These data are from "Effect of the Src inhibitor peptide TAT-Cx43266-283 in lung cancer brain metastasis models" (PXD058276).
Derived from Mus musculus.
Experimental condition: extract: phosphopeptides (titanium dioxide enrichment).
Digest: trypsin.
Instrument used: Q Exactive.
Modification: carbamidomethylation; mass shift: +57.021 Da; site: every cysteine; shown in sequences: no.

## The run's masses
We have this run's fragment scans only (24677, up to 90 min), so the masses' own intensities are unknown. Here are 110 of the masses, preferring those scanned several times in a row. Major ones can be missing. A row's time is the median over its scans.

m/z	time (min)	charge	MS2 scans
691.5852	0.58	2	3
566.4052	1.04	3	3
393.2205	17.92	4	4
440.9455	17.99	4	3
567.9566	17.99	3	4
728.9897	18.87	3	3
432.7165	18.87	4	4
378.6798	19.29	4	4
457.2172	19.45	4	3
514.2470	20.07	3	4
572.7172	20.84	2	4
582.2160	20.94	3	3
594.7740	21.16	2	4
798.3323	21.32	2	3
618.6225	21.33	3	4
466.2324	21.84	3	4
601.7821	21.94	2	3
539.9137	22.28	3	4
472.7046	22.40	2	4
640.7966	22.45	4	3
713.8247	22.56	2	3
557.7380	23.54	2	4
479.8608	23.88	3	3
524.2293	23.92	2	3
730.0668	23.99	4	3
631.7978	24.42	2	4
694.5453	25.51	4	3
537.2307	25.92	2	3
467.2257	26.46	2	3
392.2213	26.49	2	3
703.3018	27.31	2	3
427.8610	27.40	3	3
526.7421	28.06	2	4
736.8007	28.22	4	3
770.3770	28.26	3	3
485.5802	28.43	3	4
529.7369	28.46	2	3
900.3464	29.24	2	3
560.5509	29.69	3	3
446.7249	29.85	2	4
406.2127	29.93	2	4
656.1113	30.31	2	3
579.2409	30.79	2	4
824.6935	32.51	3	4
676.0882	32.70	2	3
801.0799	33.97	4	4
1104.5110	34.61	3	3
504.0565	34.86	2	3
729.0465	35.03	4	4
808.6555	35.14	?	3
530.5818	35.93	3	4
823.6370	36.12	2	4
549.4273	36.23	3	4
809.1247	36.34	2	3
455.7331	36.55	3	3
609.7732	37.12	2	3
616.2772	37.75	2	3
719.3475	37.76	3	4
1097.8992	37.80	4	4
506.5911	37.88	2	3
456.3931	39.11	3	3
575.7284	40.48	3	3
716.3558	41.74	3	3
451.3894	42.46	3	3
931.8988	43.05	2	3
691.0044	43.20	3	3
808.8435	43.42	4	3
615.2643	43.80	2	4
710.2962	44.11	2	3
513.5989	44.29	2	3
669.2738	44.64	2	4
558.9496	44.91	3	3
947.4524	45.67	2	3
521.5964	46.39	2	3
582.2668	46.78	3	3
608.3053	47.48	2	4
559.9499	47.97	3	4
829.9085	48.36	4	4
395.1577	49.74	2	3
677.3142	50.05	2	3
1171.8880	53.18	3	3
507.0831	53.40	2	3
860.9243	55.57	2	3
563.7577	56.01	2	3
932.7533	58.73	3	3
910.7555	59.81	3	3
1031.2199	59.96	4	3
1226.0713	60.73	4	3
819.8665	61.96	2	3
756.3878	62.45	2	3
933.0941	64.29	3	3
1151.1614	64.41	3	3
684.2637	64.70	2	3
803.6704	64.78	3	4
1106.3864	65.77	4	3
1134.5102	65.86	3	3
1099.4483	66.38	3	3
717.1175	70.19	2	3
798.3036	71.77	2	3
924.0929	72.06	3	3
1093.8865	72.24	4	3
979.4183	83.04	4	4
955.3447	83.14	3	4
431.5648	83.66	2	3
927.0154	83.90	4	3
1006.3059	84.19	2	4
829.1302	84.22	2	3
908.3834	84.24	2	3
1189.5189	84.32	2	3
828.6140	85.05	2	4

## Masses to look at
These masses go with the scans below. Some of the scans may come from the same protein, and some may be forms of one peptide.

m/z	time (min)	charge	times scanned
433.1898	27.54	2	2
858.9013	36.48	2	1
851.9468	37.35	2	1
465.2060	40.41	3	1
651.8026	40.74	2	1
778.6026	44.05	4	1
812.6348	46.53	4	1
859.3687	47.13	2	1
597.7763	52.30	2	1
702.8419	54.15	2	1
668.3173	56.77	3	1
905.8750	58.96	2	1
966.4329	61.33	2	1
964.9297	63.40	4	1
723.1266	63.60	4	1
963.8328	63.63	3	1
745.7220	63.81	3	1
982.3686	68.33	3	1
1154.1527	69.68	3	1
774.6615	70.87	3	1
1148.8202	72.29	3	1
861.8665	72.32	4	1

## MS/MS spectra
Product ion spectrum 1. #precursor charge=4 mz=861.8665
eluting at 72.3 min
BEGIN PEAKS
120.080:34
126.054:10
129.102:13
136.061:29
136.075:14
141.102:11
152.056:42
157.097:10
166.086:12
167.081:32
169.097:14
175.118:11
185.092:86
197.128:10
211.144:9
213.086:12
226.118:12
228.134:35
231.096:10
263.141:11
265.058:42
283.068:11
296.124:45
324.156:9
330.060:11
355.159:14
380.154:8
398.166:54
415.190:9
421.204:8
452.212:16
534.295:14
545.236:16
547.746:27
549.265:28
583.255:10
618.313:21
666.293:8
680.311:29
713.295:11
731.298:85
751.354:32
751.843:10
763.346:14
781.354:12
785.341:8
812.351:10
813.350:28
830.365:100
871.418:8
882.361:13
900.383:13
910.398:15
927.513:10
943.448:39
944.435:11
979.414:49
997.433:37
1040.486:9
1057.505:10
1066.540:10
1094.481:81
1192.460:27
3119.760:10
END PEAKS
Assignment: PAGGDFGEVLNSTANATSTMTTEPPPEQMTES[Phospho]P 90%
Source protein: Tumor protein D52 (Tpd52, Q62393)
Fragment ions: {"F immonium": 120.080, "a2": 141.102, "b2": 169.097, "y2-H3PO4": 185.092, "internal TE-H2O": 213.086, "b3": 226.118, "internal LN": 228.134, "internal TE": 231.096, "y2-H2O": 265.058, "y2": 283.068, "internal EPP": 324.156, "internal PEQ": 355.159, "b5-H2O": 380.154, "b5": 398.166, "internal EPPP": 421.204, "internal PPEQ": 452.212, "b6": 545.236, "internal PPPEQ": 549.265, "internal PPEQM": 583.255, "b8": 731.298, "b9-H2O": 812.351, "b9": 830.365, "y8-H3PO4": 900.383, "b10": 943.448, "y9-H3PO4": 997.433, "y10-H3PO4": 1094.481, "y10": 1192.460}

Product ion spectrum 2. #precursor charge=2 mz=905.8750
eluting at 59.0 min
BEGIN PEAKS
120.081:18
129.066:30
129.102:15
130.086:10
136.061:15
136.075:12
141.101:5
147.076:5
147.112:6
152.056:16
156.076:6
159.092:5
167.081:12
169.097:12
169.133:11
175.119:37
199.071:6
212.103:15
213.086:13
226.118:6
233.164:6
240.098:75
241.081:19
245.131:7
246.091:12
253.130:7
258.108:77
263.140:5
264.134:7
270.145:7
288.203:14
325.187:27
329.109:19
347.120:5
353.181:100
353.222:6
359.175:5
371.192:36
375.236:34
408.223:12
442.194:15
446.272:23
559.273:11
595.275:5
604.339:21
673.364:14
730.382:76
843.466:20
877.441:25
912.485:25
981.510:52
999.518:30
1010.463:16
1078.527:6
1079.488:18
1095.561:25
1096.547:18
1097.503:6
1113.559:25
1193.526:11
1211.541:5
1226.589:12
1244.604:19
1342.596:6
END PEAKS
Assignment: EQLMNSS[Phospho]LGS[Phospho]GTASLR 85% / EQLMNS[Phospho]SLGS[Phospho]GTASLR 10%
The site of the modification is ambiguous.
Source protein: Disks large homolog 4 (Dlg4, Q62108)
Fragment ions (first sequence): {"y1": 175.119, "b2-H2O": 240.098, "b2-NH3": 241.081, "internal LM": 245.131, "internal MN": 246.091, "b2": 258.108, "y2": 288.203, "b3-H2O": 353.181, "internal LMN": 359.175, "b3": 371.192, "y3": 375.236, "y4": 446.272, "y6": 604.339, "y7-H3PO4": 673.364, "y8-H3PO4": 730.382, "y9-H3PO4": 843.466, "y10-H3PO4": 1010.463, "y11-H3PO4": 1097.503, "y12-H3PO4": 1211.541}

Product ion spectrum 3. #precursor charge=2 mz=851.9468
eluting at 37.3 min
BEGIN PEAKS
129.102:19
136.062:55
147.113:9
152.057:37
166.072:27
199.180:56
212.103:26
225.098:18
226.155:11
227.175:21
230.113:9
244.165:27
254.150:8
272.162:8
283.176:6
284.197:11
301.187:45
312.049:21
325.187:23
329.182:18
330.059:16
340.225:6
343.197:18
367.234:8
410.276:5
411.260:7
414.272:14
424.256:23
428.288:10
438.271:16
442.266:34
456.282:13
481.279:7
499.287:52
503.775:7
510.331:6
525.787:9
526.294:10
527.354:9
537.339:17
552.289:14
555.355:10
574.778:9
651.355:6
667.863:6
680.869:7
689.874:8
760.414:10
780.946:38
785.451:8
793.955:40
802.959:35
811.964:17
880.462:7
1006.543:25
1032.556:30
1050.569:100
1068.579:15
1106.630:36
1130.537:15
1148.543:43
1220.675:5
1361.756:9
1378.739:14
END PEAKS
Assignment: LIGTAVPQRTS[Phospho]PTGPK 90% / LIGTAVPQRT[Phospho]SPTGPK 5%
The site of the modification is ambiguous.
Source protein: Microtubule-associated protein RP/EB family member 3 (Mapre3, Q6PER3)
Fragment ions (first sequence): {"y1-H2O": 129.102, "y1": 147.113, "a2": 199.180, "internal GTA-H2O": 212.103, "y2-H2O": 226.155, "b2": 227.175, "internal GTA": 230.113, "y2": 244.165, "internal IGT-H2O": 254.150, "internal IGT": 272.162, "y3-H2O": 283.176, "b3": 284.197, "y3": 301.187, "internal VPQ": 325.187, "internal GTAV": 329.182, "internal IGTA": 343.197, "b4-H2O": 367.234, "a5": 428.288, "b5-H2O": 438.271, "b5": 456.282, "y5-H2O": 481.279, "y5": 499.287, "y10-H3PO4^2+": 525.787, "y10-H3PO4^2+ iso1": 526.294, "a6": 527.354, "b6-H2O": 537.339, "b6": 555.355, "y10^2+": 574.778, "y14-H3PO4^2+": 689.874, "parent-H3PO4^2+": 802.959, "y10-H3PO4": 1050.569, "b11-H3PO4": 1106.630, "y10-H2O": 1130.537, "y10": 1148.543, "y12-H3PO4": 1220.675, "b14-H3PO4": 1361.756, "y14-H3PO4": 1378.739}

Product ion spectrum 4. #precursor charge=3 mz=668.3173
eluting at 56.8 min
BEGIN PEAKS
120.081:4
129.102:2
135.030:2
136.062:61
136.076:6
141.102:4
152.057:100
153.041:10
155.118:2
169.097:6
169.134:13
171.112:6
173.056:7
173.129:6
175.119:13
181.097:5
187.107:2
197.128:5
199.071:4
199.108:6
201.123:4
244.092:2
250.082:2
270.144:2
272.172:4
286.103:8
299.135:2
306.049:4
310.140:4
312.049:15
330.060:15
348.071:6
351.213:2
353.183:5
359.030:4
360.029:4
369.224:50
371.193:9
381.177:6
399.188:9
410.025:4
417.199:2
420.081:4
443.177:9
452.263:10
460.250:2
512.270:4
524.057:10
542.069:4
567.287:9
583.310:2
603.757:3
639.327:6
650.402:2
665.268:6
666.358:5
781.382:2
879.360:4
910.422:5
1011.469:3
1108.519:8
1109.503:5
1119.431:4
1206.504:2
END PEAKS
Assignment: ESSIIAPVPTEDVDT[Phospho]PPR 99%
Source protein: Histone-lysine N-methyltransferase EZH2 (Ezh2, Q61188)
Fragment ions: {"y1": 175.119, "b2-H2O": 199.071, "y2": 272.172, "b3-H2O": 286.103, "y3-H2O": 351.213, "y3": 369.224, "b4-H2O": 399.188, "b4": 417.199, "internal PTED": 443.177, "y4-H3PO4": 452.263, "b5-H2O": 512.270, "y5-H3PO4": 567.287, "b6-H2O": 583.310, "y10^2+": 603.757, "y5": 665.268, "y6-H3PO4": 666.358, "y7-H3PO4": 781.382, "y7": 879.360, "y8-H3PO4": 910.422, "y9-H3PO4": 1011.469, "y10-H3PO4": 1108.519, "y10": 1206.504}

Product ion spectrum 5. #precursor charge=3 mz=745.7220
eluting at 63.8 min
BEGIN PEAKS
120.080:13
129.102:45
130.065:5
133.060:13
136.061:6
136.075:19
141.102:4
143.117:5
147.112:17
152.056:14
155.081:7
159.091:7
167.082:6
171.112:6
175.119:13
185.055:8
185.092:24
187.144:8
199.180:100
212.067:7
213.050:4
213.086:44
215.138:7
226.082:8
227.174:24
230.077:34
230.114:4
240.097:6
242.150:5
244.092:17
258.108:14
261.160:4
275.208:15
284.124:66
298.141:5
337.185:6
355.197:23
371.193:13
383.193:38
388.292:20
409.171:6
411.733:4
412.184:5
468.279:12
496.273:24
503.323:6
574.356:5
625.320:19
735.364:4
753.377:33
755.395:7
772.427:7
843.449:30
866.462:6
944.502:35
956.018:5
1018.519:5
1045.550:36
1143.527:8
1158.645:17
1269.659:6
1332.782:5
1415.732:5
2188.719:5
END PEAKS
Assignment: LLPDAVLEQLTTAS[Phospho]EADIKK 98%
Source protein: U3 small nucleolar RNA-associated protein NOL7 (Nol7, Q9D7Z3)
Fragment ions: {"y1-H2O": 129.102, "y1": 147.112, "a2": 199.180, "b2": 227.174, "y2": 275.208, "internal PDA": 284.124, "internal LEQ": 371.193, "internal PDAV": 383.193, "y3": 388.292, "internal PDAVL": 496.273, "y4": 503.323, "y5": 574.356, "internal PDAVLE": 625.320, "y7-H3PO4": 772.427, "y8-H3PO4": 843.449, "y9-H3PO4": 944.502, "y10-H3PO4": 1045.550, "y10": 1143.527, "y11-H3PO4": 1158.645, "y13-H3PO4": 1415.732}

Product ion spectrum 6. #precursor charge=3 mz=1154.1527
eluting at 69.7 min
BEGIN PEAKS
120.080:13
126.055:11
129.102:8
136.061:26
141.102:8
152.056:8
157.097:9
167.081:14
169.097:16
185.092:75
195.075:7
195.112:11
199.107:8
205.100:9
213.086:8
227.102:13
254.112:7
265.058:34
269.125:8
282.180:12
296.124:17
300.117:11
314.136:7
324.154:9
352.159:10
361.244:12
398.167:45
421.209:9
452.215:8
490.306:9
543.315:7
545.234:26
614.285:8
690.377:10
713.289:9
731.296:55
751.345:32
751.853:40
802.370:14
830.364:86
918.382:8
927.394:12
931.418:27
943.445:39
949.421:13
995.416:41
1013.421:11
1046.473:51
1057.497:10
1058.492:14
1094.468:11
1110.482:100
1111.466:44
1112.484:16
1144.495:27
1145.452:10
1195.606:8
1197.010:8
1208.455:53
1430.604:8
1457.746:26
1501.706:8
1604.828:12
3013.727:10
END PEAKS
Assignment: PAGGDFGEVLNSTANATS[Phospho]TM[Oxidation]TTEPPPEQMTESP 25% / PAGGDFGEVLNSTANATSTM[Oxidation]T[Phospho]TEPPPEQMTESP 15% / PAGGDFGEVLNSTANATSTM[Oxidation]TT[Phospho]EPPPEQMTESP 10% / PAGGDFGEVLNSTANATST[Phospho]M[Oxidation]TTEPPPEQMTESP 10%
The site of the modification is ambiguous.
Source protein: Tumor protein D52 (Tpd52, Q62393), if the peptide is right
Fragment ions (first sequence): {"F immonium": 120.080, "a2": 141.102, "b2": 169.097, "y2-H2O": 185.092, "y3-H2O": 314.136, "internal EPP": 324.154, "b5": 398.167, "internal EPPP": 421.209, "internal PPEQ": 452.215, "b6": 545.234, "b8-H2O": 713.289, "b8": 731.296, "a9": 802.370, "b9": 830.364, "y8": 918.382, "b10": 943.445, "b11": 1057.497, "y10-H2O": 1094.468, "y10": 1112.484, "b16": 1501.706}

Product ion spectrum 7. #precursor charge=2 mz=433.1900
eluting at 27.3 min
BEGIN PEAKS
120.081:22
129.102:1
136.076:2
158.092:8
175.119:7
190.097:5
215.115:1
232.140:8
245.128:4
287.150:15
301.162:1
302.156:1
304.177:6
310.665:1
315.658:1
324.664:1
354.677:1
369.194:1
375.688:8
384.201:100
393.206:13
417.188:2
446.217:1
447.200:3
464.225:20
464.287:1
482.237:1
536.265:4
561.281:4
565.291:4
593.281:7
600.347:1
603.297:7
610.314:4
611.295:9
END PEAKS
Assignment: [Gln->pyro-Glu]-QAHPGCGR 45%
Source protein: E3 ubiquitin-protein ligase MYCBP2 (Mycbp2, Q7TPH6), if the peptide is right
Fragment ions: {"y1-NH3": 158.092, "y1": 175.119, "y2-NH3": 215.115, "y2": 232.140, "b4": 417.188}

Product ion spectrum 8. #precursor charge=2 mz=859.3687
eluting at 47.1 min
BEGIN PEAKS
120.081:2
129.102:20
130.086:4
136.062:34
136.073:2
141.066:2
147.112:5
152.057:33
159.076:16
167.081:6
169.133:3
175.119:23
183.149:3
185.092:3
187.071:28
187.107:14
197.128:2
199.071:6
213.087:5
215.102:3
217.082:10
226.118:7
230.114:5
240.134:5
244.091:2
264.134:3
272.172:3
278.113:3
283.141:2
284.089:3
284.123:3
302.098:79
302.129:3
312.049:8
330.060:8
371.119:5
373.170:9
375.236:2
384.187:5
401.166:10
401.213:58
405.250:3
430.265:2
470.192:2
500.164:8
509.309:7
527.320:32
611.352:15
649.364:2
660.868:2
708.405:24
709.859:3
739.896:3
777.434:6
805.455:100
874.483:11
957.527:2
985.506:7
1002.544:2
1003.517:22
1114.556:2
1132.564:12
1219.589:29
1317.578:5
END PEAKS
Assignment: DADVSEES[Phospho]PPPLPER 99%
Source protein: Tyrosine-protein phosphatase non-receptor type 12 (Ptpn12, P35831)
Fragment ions: {"a2": 159.076, "y1": 175.119, "b2": 187.071, "internal VS": 187.107, "internal SE-H2O": 199.071, "internal DV": 215.102, "internal SE": 217.082, "b3-H2O": 284.089, "b3": 302.098, "a4": 373.170, "y3-NH3": 384.187, "b4": 401.166, "y3": 401.213, "internal PPPL": 405.250, "b5-H2O": 470.192, "y5": 611.352, "y6": 708.405, "y7": 805.455, "y8-H3PO4": 874.483, "y9-H3PO4": 1003.517, "y10-H3PO4": 1132.564, "y11-H3PO4": 1219.589, "y11": 1317.578}

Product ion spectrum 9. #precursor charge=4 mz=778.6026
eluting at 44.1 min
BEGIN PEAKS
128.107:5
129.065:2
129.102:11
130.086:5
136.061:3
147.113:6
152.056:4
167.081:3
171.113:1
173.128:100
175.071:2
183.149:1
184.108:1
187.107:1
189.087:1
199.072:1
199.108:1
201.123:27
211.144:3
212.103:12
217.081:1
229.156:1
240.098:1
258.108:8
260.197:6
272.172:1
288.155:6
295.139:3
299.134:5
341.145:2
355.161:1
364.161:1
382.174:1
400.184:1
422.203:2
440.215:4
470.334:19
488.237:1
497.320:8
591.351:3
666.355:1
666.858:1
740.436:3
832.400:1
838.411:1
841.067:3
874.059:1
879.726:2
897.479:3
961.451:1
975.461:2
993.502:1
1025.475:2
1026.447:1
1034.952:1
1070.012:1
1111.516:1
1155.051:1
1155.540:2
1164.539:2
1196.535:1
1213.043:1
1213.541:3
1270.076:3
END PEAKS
Assignment: TVSSTPNSTAEEEAHDLTEHHNSS[Phospho]PLLK 70% / TVSSTPNSTAEEEAHDLTEHHNS[Phospho]SPLLK 20%
The site of the modification is ambiguous.
Source protein: Tyrosine-protein phosphatase non-receptor type 12 (Ptpn12, P35831)
Fragment ions (first sequence): {"y1-H2O": 129.102, "y1-NH3": 130.086, "y1": 147.113, "internal TP-CO": 171.113, "a2": 173.128, "internal SS": 175.071, "internal PL-CO": 183.149, "internal PN-CO": 184.108, "internal VS": 187.107, "internal ST": 189.087, "internal TP": 199.108, "b2": 201.123, "internal PL": 211.144, "internal PN": 212.103, "y2": 260.197, "b3": 288.155, "internal PNS": 299.134, "internal STPN": 400.184, "y4": 470.334, "y8^2+": 488.237, "y7-H3PO4": 740.436, "y7": 838.411, "y8": 975.461, "y19-H3PO4^2+": 1070.012, "y21^2+": 1213.043, "y21^2+ iso1": 1213.541}

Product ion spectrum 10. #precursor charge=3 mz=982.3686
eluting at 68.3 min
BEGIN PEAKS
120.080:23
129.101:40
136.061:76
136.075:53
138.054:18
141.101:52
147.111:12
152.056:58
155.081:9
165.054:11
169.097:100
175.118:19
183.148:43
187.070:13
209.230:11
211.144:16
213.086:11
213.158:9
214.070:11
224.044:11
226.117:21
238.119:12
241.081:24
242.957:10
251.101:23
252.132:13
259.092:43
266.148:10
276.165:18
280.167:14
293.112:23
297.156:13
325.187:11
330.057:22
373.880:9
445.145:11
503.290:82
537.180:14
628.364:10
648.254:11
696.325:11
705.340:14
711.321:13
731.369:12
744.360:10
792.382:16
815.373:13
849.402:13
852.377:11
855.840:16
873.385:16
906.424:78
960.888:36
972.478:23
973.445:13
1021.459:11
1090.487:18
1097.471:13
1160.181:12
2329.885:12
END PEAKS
Assignment: APLSFTNPLHS[Phospho]DDS[Phospho]DS[Phospho]DGGSSDGAVTR 45% / APLS[Phospho]FTNPLHS[Phospho]DDSDS[Phospho]DGGSSDGAVTR 10% / APLS[Phospho]FTNPLHSDDS[Phospho]DS[Phospho]DGGSSDGAVTR 5% / APLS[Phospho]FT[Phospho]NPLHSDDSDS[Phospho]DGGSSDGAVTR 5%
The site of the modification is ambiguous.
Source protein: Tyrosine-protein phosphatase non-receptor type 12 (Ptpn12, P35831), if the peptide is right
Fragment ions (first sequence): {"F immonium": 120.080, "a2": 141.101, "b2": 169.097, "y1": 175.118, "y2": 276.165, "internal NPL": 325.187, "y5": 503.290, "b7": 731.369, "y8": 792.382, "y9": 849.402, "y10": 906.424, "y11": 1021.459}

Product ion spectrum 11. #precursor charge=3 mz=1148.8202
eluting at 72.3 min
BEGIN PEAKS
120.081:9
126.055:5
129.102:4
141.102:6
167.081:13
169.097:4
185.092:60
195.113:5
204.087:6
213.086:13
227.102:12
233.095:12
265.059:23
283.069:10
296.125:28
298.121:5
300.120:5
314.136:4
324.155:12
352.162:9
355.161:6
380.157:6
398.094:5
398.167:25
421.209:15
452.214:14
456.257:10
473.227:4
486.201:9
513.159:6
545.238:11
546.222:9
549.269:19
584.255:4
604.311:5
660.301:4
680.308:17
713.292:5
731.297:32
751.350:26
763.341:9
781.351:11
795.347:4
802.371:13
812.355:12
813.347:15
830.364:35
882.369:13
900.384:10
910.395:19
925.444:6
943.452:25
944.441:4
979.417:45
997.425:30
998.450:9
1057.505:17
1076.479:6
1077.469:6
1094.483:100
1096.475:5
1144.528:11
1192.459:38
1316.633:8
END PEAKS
The same neutral mass as scan 1, at another charge and at about the same time. Recurring here: scan 1's b2, b5, b6, b8, b9, b10, y2 and y10.
Assignment: PAGGDFGEVLNSTANATSTMTTEPPPEQMTES[Phospho]P 99%
Source protein: Tumor protein D52 (Tpd52, Q62393)
Fragment ions: {"F immonium": 120.081, "a2": 141.102, "b2": 169.097, "y2-H3PO4": 185.092, "internal PP": 195.113, "internal EP": 227.102, "internal TM": 233.095, "y2-H2O": 265.059, "y2": 283.069, "y3-H3PO4": 314.136, "internal EPP": 324.155, "internal PEQ": 355.161, "b5-H2O": 380.157, "internal TES[Phospho]": 398.094, "b5": 398.167, "internal EPPP": 421.209, "internal PPEQ": 452.214, "internal PEQM": 486.201, "y4": 513.159, "b6": 545.238, "y5-H3PO4": 546.222, "internal PPPEQ": 549.269, "internal PPPEQM": 680.308, "b8-H2O": 713.292, "b8": 731.297, "a9": 802.371, "b9-H2O": 812.355, "b9": 830.364, "y8-H3PO4": 900.384, "b10-H2O": 925.444, "b10": 943.452, "y9-H3PO4": 997.425, "b11": 1057.505, "y10-H3PO4": 1094.483, "b12": 1144.528, "y10": 1192.459}

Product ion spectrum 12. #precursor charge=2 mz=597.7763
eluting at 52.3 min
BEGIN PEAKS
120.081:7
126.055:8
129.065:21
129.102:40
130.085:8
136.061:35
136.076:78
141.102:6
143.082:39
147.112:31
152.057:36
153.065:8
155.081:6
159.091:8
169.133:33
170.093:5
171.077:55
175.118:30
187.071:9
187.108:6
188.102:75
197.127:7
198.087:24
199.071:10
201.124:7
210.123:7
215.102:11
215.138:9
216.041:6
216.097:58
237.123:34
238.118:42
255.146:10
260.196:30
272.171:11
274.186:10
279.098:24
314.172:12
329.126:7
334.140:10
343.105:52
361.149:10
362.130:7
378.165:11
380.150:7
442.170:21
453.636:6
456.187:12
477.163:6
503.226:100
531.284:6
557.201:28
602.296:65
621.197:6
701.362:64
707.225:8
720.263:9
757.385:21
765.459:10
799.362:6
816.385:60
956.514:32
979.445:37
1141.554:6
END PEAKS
Assignment: NTYDVVY[Phospho]LK 99%
Source protein: Disks large homolog 4 (Dlg4, Q62108)
Fragment ions: {"y1-H2O": 129.102, "y1-NH3": 130.085, "Y immonium": 136.076, "y1": 147.112, "internal DV-CO": 187.108, "a2": 188.102, "b2-H2O": 198.087, "b2-NH3": 199.071, "internal DV": 215.102, "Y(ph) immonium": 216.041, "b2": 216.097, "y2": 260.196, "internal YD": 279.098, "internal DVV": 314.172, "internal VY[Phospho]": 343.105, "b3-H2O": 361.149, "b3-NH3": 362.130, "internal YDV": 378.165, "internal VVY[Phospho]": 442.170, "internal VY[Phospho]L": 456.187, "b4-NH3": 477.163, "y3": 503.226, "internal DVVY[Phospho]": 557.201, "y4": 602.296, "y5": 701.362, "y6-NH3": 799.362, "y6": 816.385, "y7": 979.445}

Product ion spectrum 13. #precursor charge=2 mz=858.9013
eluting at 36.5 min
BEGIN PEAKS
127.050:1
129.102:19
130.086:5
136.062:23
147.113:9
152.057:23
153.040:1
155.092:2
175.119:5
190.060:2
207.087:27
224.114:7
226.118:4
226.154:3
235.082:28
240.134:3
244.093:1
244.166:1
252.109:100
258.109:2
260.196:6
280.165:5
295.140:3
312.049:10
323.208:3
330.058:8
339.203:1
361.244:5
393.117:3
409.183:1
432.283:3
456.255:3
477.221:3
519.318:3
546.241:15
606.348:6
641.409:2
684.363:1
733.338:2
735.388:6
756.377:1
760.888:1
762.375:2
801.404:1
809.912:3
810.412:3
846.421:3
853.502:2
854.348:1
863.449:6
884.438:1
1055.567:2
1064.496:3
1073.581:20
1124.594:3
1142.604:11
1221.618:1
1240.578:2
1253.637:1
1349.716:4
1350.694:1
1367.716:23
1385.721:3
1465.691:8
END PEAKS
Assignment: HNPQS[Phospho]PLQESSATLK 99%
Source protein: Protein deacetylase HDAC6 (Hdac6, Q9Z2V5)
Fragment ions: {"y1-H2O": 129.102, "y1-NH3": 130.086, "y1": 147.113, "a2": 224.114, "internal PQ": 226.118, "b2-NH3": 235.082, "b2": 252.109, "internal QE": 258.109, "y2": 260.196, "internal PLQ": 339.203, "y3": 361.244, "internal PQS[Phospho]": 393.117, "y4": 432.283, "b4": 477.221, "y5": 519.318, "b5-H3PO4": 546.241, "y6": 606.348, "y13-H3PO4^2+": 684.363, "y7": 735.388, "b7-H3PO4": 756.377, "parent-H3PO4^2+": 809.912, "parent-H3PO4^2+ iso1": 810.412, "y8-NH3": 846.421, "b7": 854.348, "y8": 863.449, "b8-H3PO4": 884.438, "y10-H2O": 1055.567, "y10": 1073.581, "y11-H3PO4": 1142.604, "y11": 1240.578, "y13-H3PO4": 1367.716, "y13": 1465.691}

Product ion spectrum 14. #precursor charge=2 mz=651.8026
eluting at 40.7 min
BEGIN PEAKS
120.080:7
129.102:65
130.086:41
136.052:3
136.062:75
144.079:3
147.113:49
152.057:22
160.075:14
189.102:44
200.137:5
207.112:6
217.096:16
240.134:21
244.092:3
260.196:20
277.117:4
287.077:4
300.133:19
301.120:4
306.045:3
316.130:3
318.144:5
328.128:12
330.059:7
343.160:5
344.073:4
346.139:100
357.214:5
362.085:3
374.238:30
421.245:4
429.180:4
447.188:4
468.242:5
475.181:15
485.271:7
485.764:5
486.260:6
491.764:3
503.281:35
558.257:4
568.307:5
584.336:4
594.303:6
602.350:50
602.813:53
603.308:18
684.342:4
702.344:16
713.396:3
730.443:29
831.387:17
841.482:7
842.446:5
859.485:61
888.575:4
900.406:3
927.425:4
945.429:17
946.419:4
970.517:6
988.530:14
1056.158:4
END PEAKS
Assignment: S[Phospho]FEEKVENLK 99%
Source protein: Tumor protein D52 (Tpd52, Q62393)
Fragment ions: {"F immonium": 120.080, "y1-H2O": 129.102, "y1-NH3": 130.086, "y1": 147.113, "b2-H3PO4": 217.096, "internal EN": 244.092, "y2": 260.196, "internal FE": 277.117, "a2": 287.077, "internal VEN": 343.160, "b3-H3PO4": 346.139, "y3-NH3": 357.214, "y3": 374.238, "y7-H2O^2+": 421.245, "b4-H3PO4": 475.181, "y4-H2O": 485.271, "y8-H2O^2+": 485.764, "y4-NH3": 486.260, "y4": 503.281, "y9^2+": 568.307, "y5-H2O": 584.336, "y5": 602.350, "parent-H3PO4^2+": 602.813, "b6-H3PO4": 702.344, "y6": 730.443, "b7-H3PO4": 831.387, "y7-H2O": 841.482, "y7": 859.485, "b8-H3PO4": 945.429, "y8-H2O": 970.517, "y8": 988.530}

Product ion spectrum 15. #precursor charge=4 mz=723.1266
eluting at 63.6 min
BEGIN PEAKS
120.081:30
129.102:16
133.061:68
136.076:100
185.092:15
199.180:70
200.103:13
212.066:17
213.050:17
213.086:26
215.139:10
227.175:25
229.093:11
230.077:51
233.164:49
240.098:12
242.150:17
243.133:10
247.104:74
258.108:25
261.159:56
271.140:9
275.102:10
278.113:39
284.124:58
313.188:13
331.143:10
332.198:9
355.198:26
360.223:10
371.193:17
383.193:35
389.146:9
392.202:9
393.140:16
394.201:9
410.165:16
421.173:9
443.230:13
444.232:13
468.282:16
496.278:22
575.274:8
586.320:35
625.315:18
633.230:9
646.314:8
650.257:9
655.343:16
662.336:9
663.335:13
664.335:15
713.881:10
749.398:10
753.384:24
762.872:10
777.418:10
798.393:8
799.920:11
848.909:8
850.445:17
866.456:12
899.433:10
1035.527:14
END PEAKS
Assignment: LLPDAVLEQLTTASEADIKKS[Phospho]PENVK 80% / LLPDAVLEQLTTAS[Phospho]EADIKKSPENVK 5%
The site of the modification is ambiguous.
Source protein: U3 small nucleolar RNA-associated protein NOL7 (Nol7, Q9D7Z3)
Fragment ions (first sequence): {"y1-H2O": 129.102, "a2": 199.180, "b2": 227.175, "y3": 360.223, "y5": 586.320, "y11-NH3^2+": 646.314, "y6-H3PO4": 655.343, "y13-H3PO4^2+": 713.881, "y14-H3PO4^2+": 749.398, "y13^2+": 762.872, "y14^2+": 798.393, "y15-H3PO4^2+": 799.920, "y15^2+": 848.909, "y16-H3PO4^2+": 850.445, "y16^2+": 899.433}

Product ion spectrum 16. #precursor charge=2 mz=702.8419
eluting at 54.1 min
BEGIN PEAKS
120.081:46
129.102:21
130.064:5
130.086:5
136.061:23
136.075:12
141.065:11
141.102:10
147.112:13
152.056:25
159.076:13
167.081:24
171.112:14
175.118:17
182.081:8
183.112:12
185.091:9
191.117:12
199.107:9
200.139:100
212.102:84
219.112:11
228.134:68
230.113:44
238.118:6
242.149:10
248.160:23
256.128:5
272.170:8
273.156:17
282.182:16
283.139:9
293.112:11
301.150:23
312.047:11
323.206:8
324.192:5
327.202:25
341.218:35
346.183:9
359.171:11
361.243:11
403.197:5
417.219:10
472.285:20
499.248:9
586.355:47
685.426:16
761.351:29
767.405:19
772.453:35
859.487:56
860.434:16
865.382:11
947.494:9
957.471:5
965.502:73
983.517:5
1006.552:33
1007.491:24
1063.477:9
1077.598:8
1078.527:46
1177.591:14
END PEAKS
Assignment: ASAAFSSVGS[Phospho]VITK 98%
Source protein: Tumor protein D52 (Tpd52, Q62393)
Fragment ions: {"F immonium": 120.081, "y1-H2O": 129.102, "y1-NH3": 130.086, "b2-H2O": 141.065, "y1": 147.112, "b2": 159.076, "b3-H2O": 212.102, "b3": 230.113, "y2": 248.160, "a4": 273.156, "b4-H2O": 283.139, "b4": 301.150, "y3": 361.243, "y6-H3PO4": 586.355, "y7-H3PO4": 685.426, "y8-H3PO4": 772.453, "y9-H3PO4": 859.487, "y9": 957.471, "y10-H3PO4": 1006.552, "y11-H3PO4": 1077.598}

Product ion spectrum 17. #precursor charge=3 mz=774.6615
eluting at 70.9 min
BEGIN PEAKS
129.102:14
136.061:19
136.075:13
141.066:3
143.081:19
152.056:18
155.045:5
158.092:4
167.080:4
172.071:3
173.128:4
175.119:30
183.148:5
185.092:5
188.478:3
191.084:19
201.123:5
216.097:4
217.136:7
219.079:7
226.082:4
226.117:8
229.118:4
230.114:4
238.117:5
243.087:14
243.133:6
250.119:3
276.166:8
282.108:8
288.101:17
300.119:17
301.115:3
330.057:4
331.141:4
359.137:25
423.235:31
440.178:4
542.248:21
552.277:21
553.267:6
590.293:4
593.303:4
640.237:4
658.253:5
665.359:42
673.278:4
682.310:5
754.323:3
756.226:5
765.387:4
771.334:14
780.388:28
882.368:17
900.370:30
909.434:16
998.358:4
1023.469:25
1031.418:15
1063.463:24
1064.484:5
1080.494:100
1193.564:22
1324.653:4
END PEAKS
Assignment: SMS[Phospho]APSDLEMIGNEDLEFTR 70% / SMSAPS[Phospho]DLEMIGNEDLEFTR 25%
The site of the modification is ambiguous.
Source protein: HECT domain E3 ubiquitin protein ligase 4 (Hectd4, E9Q2E4)
Fragment ions (first sequence): {"y1-NH3": 158.092, "internal PS-H2O": 167.080, "internal GN": 172.071, "y1": 175.119, "internal PS": 185.092, "a2": 191.084, "internal DL-CO": 201.123, "b2": 219.079, "internal DL": 229.118, "internal LE": 243.133, "y2": 276.166, "internal PSD-H2O": 282.108, "b3-H3PO4": 288.101, "internal PSD": 300.119, "internal GNE": 301.115, "b4-H3PO4": 359.137, "y3": 423.235, "internal PSDLE": 542.248, "y4": 552.277, "b7-H3PO4": 658.253, "y5": 665.359, "b7": 756.226, "b8-H3PO4": 771.334, "y6": 780.388, "b9-H3PO4": 900.370, "y7": 909.434, "b9": 998.358, "y8": 1023.469, "b10-H3PO4": 1031.418, "y9-NH3": 1063.463, "y9": 1080.494}

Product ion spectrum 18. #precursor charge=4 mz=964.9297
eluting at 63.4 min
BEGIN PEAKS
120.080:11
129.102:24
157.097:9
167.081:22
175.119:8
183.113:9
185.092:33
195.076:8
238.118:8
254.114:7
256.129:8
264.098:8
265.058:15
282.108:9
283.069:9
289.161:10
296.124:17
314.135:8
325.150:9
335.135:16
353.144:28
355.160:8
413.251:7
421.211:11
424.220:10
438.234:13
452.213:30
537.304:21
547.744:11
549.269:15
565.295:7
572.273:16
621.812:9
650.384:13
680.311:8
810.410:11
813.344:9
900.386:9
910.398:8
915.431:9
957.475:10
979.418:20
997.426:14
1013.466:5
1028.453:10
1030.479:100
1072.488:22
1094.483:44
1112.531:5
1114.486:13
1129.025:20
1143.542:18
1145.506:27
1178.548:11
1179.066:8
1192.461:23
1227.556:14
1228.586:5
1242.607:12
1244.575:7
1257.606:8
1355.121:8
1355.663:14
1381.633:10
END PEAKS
Relative to scan 11, this peptide measures about 412.25 Da heavier. Recurring here: scan 11's y2 and y10. Shifted by that mass: scan 11's b5 to 810.410 (b10 here), b6 to 957.475 (b11 here), b8 to 1143.542 (b13 here), b9 to 1242.607 (b14 here).
Assignment: VGGAKPAGGDFGEVLNSTANATSTMTTEPPPEQMTES[Phospho]P 90%
Source protein: Tumor protein D52 (Tpd52, Q62393)
Fragment ions: {"F immonium": 120.080, "a2": 129.102, "b2": 157.097, "y2-H3PO4": 185.092, "y2-H2O": 265.058, "y2": 283.069, "y3-H3PO4": 314.135, "internal PEQ": 355.160, "b5": 413.251, "internal EPPP": 421.211, "internal PPEQ": 452.213, "internal PPPEQ": 549.269, "b13^2+": 572.273, "b14^2+": 621.812, "internal PPPEQM": 680.311, "b10": 810.410, "y8-H3PO4": 900.386, "b11": 957.475, "y9-H3PO4": 997.426, "y10-H3PO4": 1094.483, "b13": 1143.542, "y10": 1192.461, "b14": 1242.607, "b29^2+": 1381.633}

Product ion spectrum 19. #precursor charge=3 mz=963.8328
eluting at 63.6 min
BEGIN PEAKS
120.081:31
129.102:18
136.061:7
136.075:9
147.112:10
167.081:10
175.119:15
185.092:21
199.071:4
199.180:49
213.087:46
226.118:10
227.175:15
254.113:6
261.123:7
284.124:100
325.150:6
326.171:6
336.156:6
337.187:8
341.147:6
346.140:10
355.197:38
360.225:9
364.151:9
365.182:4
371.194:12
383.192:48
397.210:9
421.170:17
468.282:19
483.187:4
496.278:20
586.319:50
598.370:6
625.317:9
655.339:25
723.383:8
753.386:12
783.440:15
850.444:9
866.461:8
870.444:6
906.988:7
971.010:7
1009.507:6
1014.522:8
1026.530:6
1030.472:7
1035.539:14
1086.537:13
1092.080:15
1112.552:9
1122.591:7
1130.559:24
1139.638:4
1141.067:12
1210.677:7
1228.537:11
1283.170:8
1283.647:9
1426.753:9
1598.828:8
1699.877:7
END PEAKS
Assignment: LLPDAVLEQLTTASEADIKKS[Phospho]PENVK 99%
Source protein: U3 small nucleolar RNA-associated protein NOL7 (Nol7, Q9D7Z3)
Fragment ions: {"y1-H2O": 129.102, "y1": 147.112, "a2": 199.180, "b2": 227.175, "internal PDA": 284.124, "internal LPD": 326.171, "internal PEN": 341.147, "y3": 360.225, "internal LEQ": 371.194, "internal PDAV": 383.192, "internal LPDA": 397.210, "internal PDAVL": 496.278, "y5": 586.319, "internal PDAVLE": 625.317, "y6-H3PO4": 655.339, "y7-H3PO4": 783.440, "y16-H3PO4^2+": 850.444, "y17-H3PO4^2+": 906.988, "y18-H3PO4^2+": 971.010, "y8": 1009.507, "y19-H3PO4^2+": 1035.539, "y20-H3PO4^2+": 1092.080, "y9": 1122.591, "y10-H3PO4": 1139.638, "y20^2+": 1141.067, "y11-H3PO4": 1210.677, "y24-H3PO4^2+": 1283.170, "y23^2+": 1283.647, "y13-H3PO4": 1426.753, "y15-H3PO4": 1598.828, "y16-H3PO4": 1699.877}

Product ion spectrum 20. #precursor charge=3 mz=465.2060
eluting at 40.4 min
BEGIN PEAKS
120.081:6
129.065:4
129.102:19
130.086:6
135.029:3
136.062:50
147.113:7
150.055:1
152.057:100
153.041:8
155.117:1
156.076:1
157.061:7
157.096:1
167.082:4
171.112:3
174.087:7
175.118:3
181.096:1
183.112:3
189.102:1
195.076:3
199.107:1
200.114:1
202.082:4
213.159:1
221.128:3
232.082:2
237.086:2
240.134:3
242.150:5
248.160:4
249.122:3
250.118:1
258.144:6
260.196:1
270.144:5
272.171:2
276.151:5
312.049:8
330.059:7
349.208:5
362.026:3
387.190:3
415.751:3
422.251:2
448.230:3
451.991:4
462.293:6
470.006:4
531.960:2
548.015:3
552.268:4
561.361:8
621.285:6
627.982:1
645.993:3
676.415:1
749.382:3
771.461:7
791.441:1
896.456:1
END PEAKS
Assignment: NSPTFKS[Phospho]FEEK 80% / NS[Phospho]PTFKSFEEK 15%
The site of the modification is ambiguous.
Source protein: Tumor protein D52 (Tpd52, Q62393)
Fragment ions (first sequence): {"F immonium": 120.081, "y1-H2O": 129.102, "y1-NH3": 130.086, "y1": 147.113, "a2": 174.087, "b2": 202.082, "y2-H2O": 258.144, "y2": 276.151, "y3-H2O": 387.190, "y4": 552.268, "y5-H3PO4": 621.285, "y6-H3PO4": 749.382, "y7-H3PO4": 896.456}

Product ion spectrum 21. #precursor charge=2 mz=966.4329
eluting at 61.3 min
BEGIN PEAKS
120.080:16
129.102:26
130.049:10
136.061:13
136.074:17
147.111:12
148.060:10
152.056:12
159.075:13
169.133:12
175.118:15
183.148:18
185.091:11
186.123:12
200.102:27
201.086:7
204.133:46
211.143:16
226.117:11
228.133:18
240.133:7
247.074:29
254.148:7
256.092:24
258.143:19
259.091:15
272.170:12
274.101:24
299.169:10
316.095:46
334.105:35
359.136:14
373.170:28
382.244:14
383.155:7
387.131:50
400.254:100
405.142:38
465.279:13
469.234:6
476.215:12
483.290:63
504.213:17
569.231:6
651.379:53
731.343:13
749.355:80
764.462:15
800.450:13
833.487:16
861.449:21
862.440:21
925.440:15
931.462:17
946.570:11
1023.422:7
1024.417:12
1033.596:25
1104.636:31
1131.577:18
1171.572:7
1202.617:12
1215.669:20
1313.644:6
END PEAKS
Assignment: MDSAVQAS[Phospho]LSLPAT[Phospho]PVGK 50% / MDSAVQASLS[Phospho]LPAT[Phospho]PVGK 50%
The site of the modification is ambiguous.
Source protein: Nuclear distribution protein nudE-like 1 (Ndel1, Q9ERR1)
Fragment ions (first sequence): {"y1-H2O": 129.102, "y1": 147.111, "internal SA": 159.075, "internal LP-CO": 183.148, "y2-H2O": 186.123, "internal QA": 200.102, "y2": 204.133, "internal LP": 211.143, "internal VQ": 228.133, "internal SAV-H2O": 240.133, "b2": 247.074, "internal PVG": 254.148, "internal DSA-H2O": 256.092, "internal SAV": 258.143, "internal DSA": 274.101, "internal AVQ": 299.169, "b3-H2O": 316.095, "b3": 334.105, "internal DSAV": 373.170, "y4-H2O": 382.244, "b4-H2O": 387.131, "y4": 400.254, "b4": 405.142, "a5": 476.215, "y5-H3PO4": 483.290, "b5": 504.213, "y7-H3PO4": 651.379, "y7-H2O": 731.343, "y7": 749.355, "y8-H3PO4": 764.462, "y8": 862.440, "y9-H2O": 931.462, "y11-H3PO4": 1131.577, "y12-H3PO4": 1202.617}

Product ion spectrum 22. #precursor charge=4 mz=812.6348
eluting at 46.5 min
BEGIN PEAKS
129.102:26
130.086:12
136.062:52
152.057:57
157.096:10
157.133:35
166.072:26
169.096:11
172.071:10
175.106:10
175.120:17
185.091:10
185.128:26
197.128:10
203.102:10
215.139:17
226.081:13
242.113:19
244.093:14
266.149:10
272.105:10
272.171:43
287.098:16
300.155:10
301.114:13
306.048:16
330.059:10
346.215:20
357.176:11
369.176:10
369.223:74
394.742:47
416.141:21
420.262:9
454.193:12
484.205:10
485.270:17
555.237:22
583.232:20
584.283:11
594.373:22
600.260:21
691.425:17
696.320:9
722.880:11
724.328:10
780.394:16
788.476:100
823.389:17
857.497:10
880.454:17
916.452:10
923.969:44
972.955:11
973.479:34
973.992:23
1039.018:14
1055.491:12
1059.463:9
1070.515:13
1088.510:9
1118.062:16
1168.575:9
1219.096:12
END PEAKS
Assignment: IADGNEITTGTMVSSIDSEKQDS[Phospho]PPPKPPR 90% / IADGNEITTGTMVSSIDS[Phospho]EKQDSPPPKPPR 5%
The site of the modification is ambiguous.
Source protein: Tyrosine-protein phosphatase non-receptor type 12 (Ptpn12, P35831)
Fragment ions (first sequence): {"a2": 157.133, "internal GN": 172.071, "internal TT-CO": 175.106, "y1": 175.120, "internal TT-H2O": 185.091, "b2": 185.128, "internal IT-H2O": 197.128, "internal TT": 203.102, "internal IT": 215.139, "internal NE-H2O": 226.081, "internal NE": 244.093, "y2": 272.171, "internal DGN": 287.098, "b3": 300.155, "internal GNE": 301.114, "y6^2+": 346.215, "b4": 357.176, "y3": 369.223, "y7^2+": 394.742, "internal DGNE": 416.141, "internal PPPK": 420.262, "b5-NH3": 454.193, "b6-NH3": 583.232, "y5": 594.373, "b6": 600.260, "y6": 691.425, "b7-NH3": 696.320, "y13-H3PO4^2+": 722.880, "y14-H3PO4^2+": 780.394, "y7": 788.476, "y8-H3PO4": 857.497, "y16-H3PO4^2+": 880.454, "y17-H3PO4^2+": 923.969, "y17^2+": 972.955, "y19-H3PO4^2+": 1039.018, "b11-H2O": 1055.491, "y21-H3PO4^2+": 1118.062, "y22-H3PO4^2+": 1168.575, "y23-H3PO4^2+": 1219.096}

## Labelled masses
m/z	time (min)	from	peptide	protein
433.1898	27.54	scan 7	[Gln->pyro-Glu]-QAHPGCGR (only a guess)	Mycbp2, if the peptide is right
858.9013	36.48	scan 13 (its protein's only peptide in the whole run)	HNPQS[Phospho]PLQESSATLK	Hdac6 (rests on one peptide)
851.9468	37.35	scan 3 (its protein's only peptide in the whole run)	LIGTAVPQRTS[Phospho]PTGPK (site uncertain)	Mapre3 (rests on one peptide)
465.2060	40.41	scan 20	NSPTFKS[Phospho]FEEK (site uncertain)	Tpd52
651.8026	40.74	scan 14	S[Phospho]FEEKVENLK	Tpd52
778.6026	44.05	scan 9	TVSSTPNSTAEEEAHDLTEHHNSS[Phospho]PLLK (site uncertain)	Ptpn12
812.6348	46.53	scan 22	IADGNEITTGTMVSSIDSEKQDS[Phospho]PPPKPPR (site uncertain)	Ptpn12
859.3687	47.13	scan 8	DADVSEES[Phospho]PPPLPER	Ptpn12
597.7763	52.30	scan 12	NTYDVVY[Phospho]LK	Dlg4
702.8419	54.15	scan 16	ASAAFSSVGS[Phospho]VITK	Tpd52
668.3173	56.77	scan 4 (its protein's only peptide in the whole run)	ESSIIAPVPTEDVDT[Phospho]PPR	Ezh2 (rests on one peptide)
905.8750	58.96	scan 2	EQLMNSS[Phospho]LGS[Phospho]GTASLR (site uncertain)	Dlg4
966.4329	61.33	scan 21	MDSAVQAS[Phospho]LSLPAT[Phospho]PVGK (site uncertain)	Ndel1
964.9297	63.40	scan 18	VGGAKPAGGDFGEVLNSTANATSTMTTEPPPEQMTES[Phospho]P	Tpd52
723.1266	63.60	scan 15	LLPDAVLEQLTTASEADIKKS[Phospho]PENVK (site uncertain)	Nol7
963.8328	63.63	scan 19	LLPDAVLEQLTTASEADIKKS[Phospho]PENVK	Nol7
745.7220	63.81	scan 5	LLPDAVLEQLTTAS[Phospho]EADIKK	Nol7
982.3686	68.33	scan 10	APLSFTNPLHS[Phospho]DDS[Phospho]DS[Phospho]DGGSSDGAVTR (only a guess)	Ptpn12, if the peptide is right
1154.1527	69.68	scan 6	PAGGDFGEVLNSTANATS[Phospho]TM[Oxidation]TTEPPPEQMTESP (only a guess)	Tpd52, if the peptide is right
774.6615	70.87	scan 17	SMS[Phospho]APSDLEMIGNEDLEFTR (site uncertain)	Hectd4
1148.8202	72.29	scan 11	PAGGDFGEVLNSTANATSTMTTEPPPEQMTES[Phospho]P	Tpd52
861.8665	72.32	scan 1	PAGGDFGEVLNSTANATSTMTTEPPPEQMTES[Phospho]P	Tpd52

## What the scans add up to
- Scans 1, 11, 14, 16, 18 and 20: 5 peptides of Tumor protein D52 (Tpd52, Q62393). These scans cover residues 149-162, 169-184 and 187-224 of its 224 residues. Scan 6 may belong here too.
- Scans 2 and 12: 2 peptides of Disks large homolog 4 (Dlg4, Q62108). These scans cover residues 234-242 and 409-424 of its 724 residues.
- Scans 5, 15 and 19: 2 peptides of U3 small nucleolar RNA-associated protein NOL7 (Nol7, Q9D7Z3). These scans cover residues 109-134 of its 254 residues.
- Scans 8, 9 and 22: 3 peptides of Tyrosine-protein phosphatase non-receptor type 12 (Ptpn12, P35831). These scans cover residues 309-338, 565-592 and 666-680 of its 775 residues. Scan 10 may belong here too.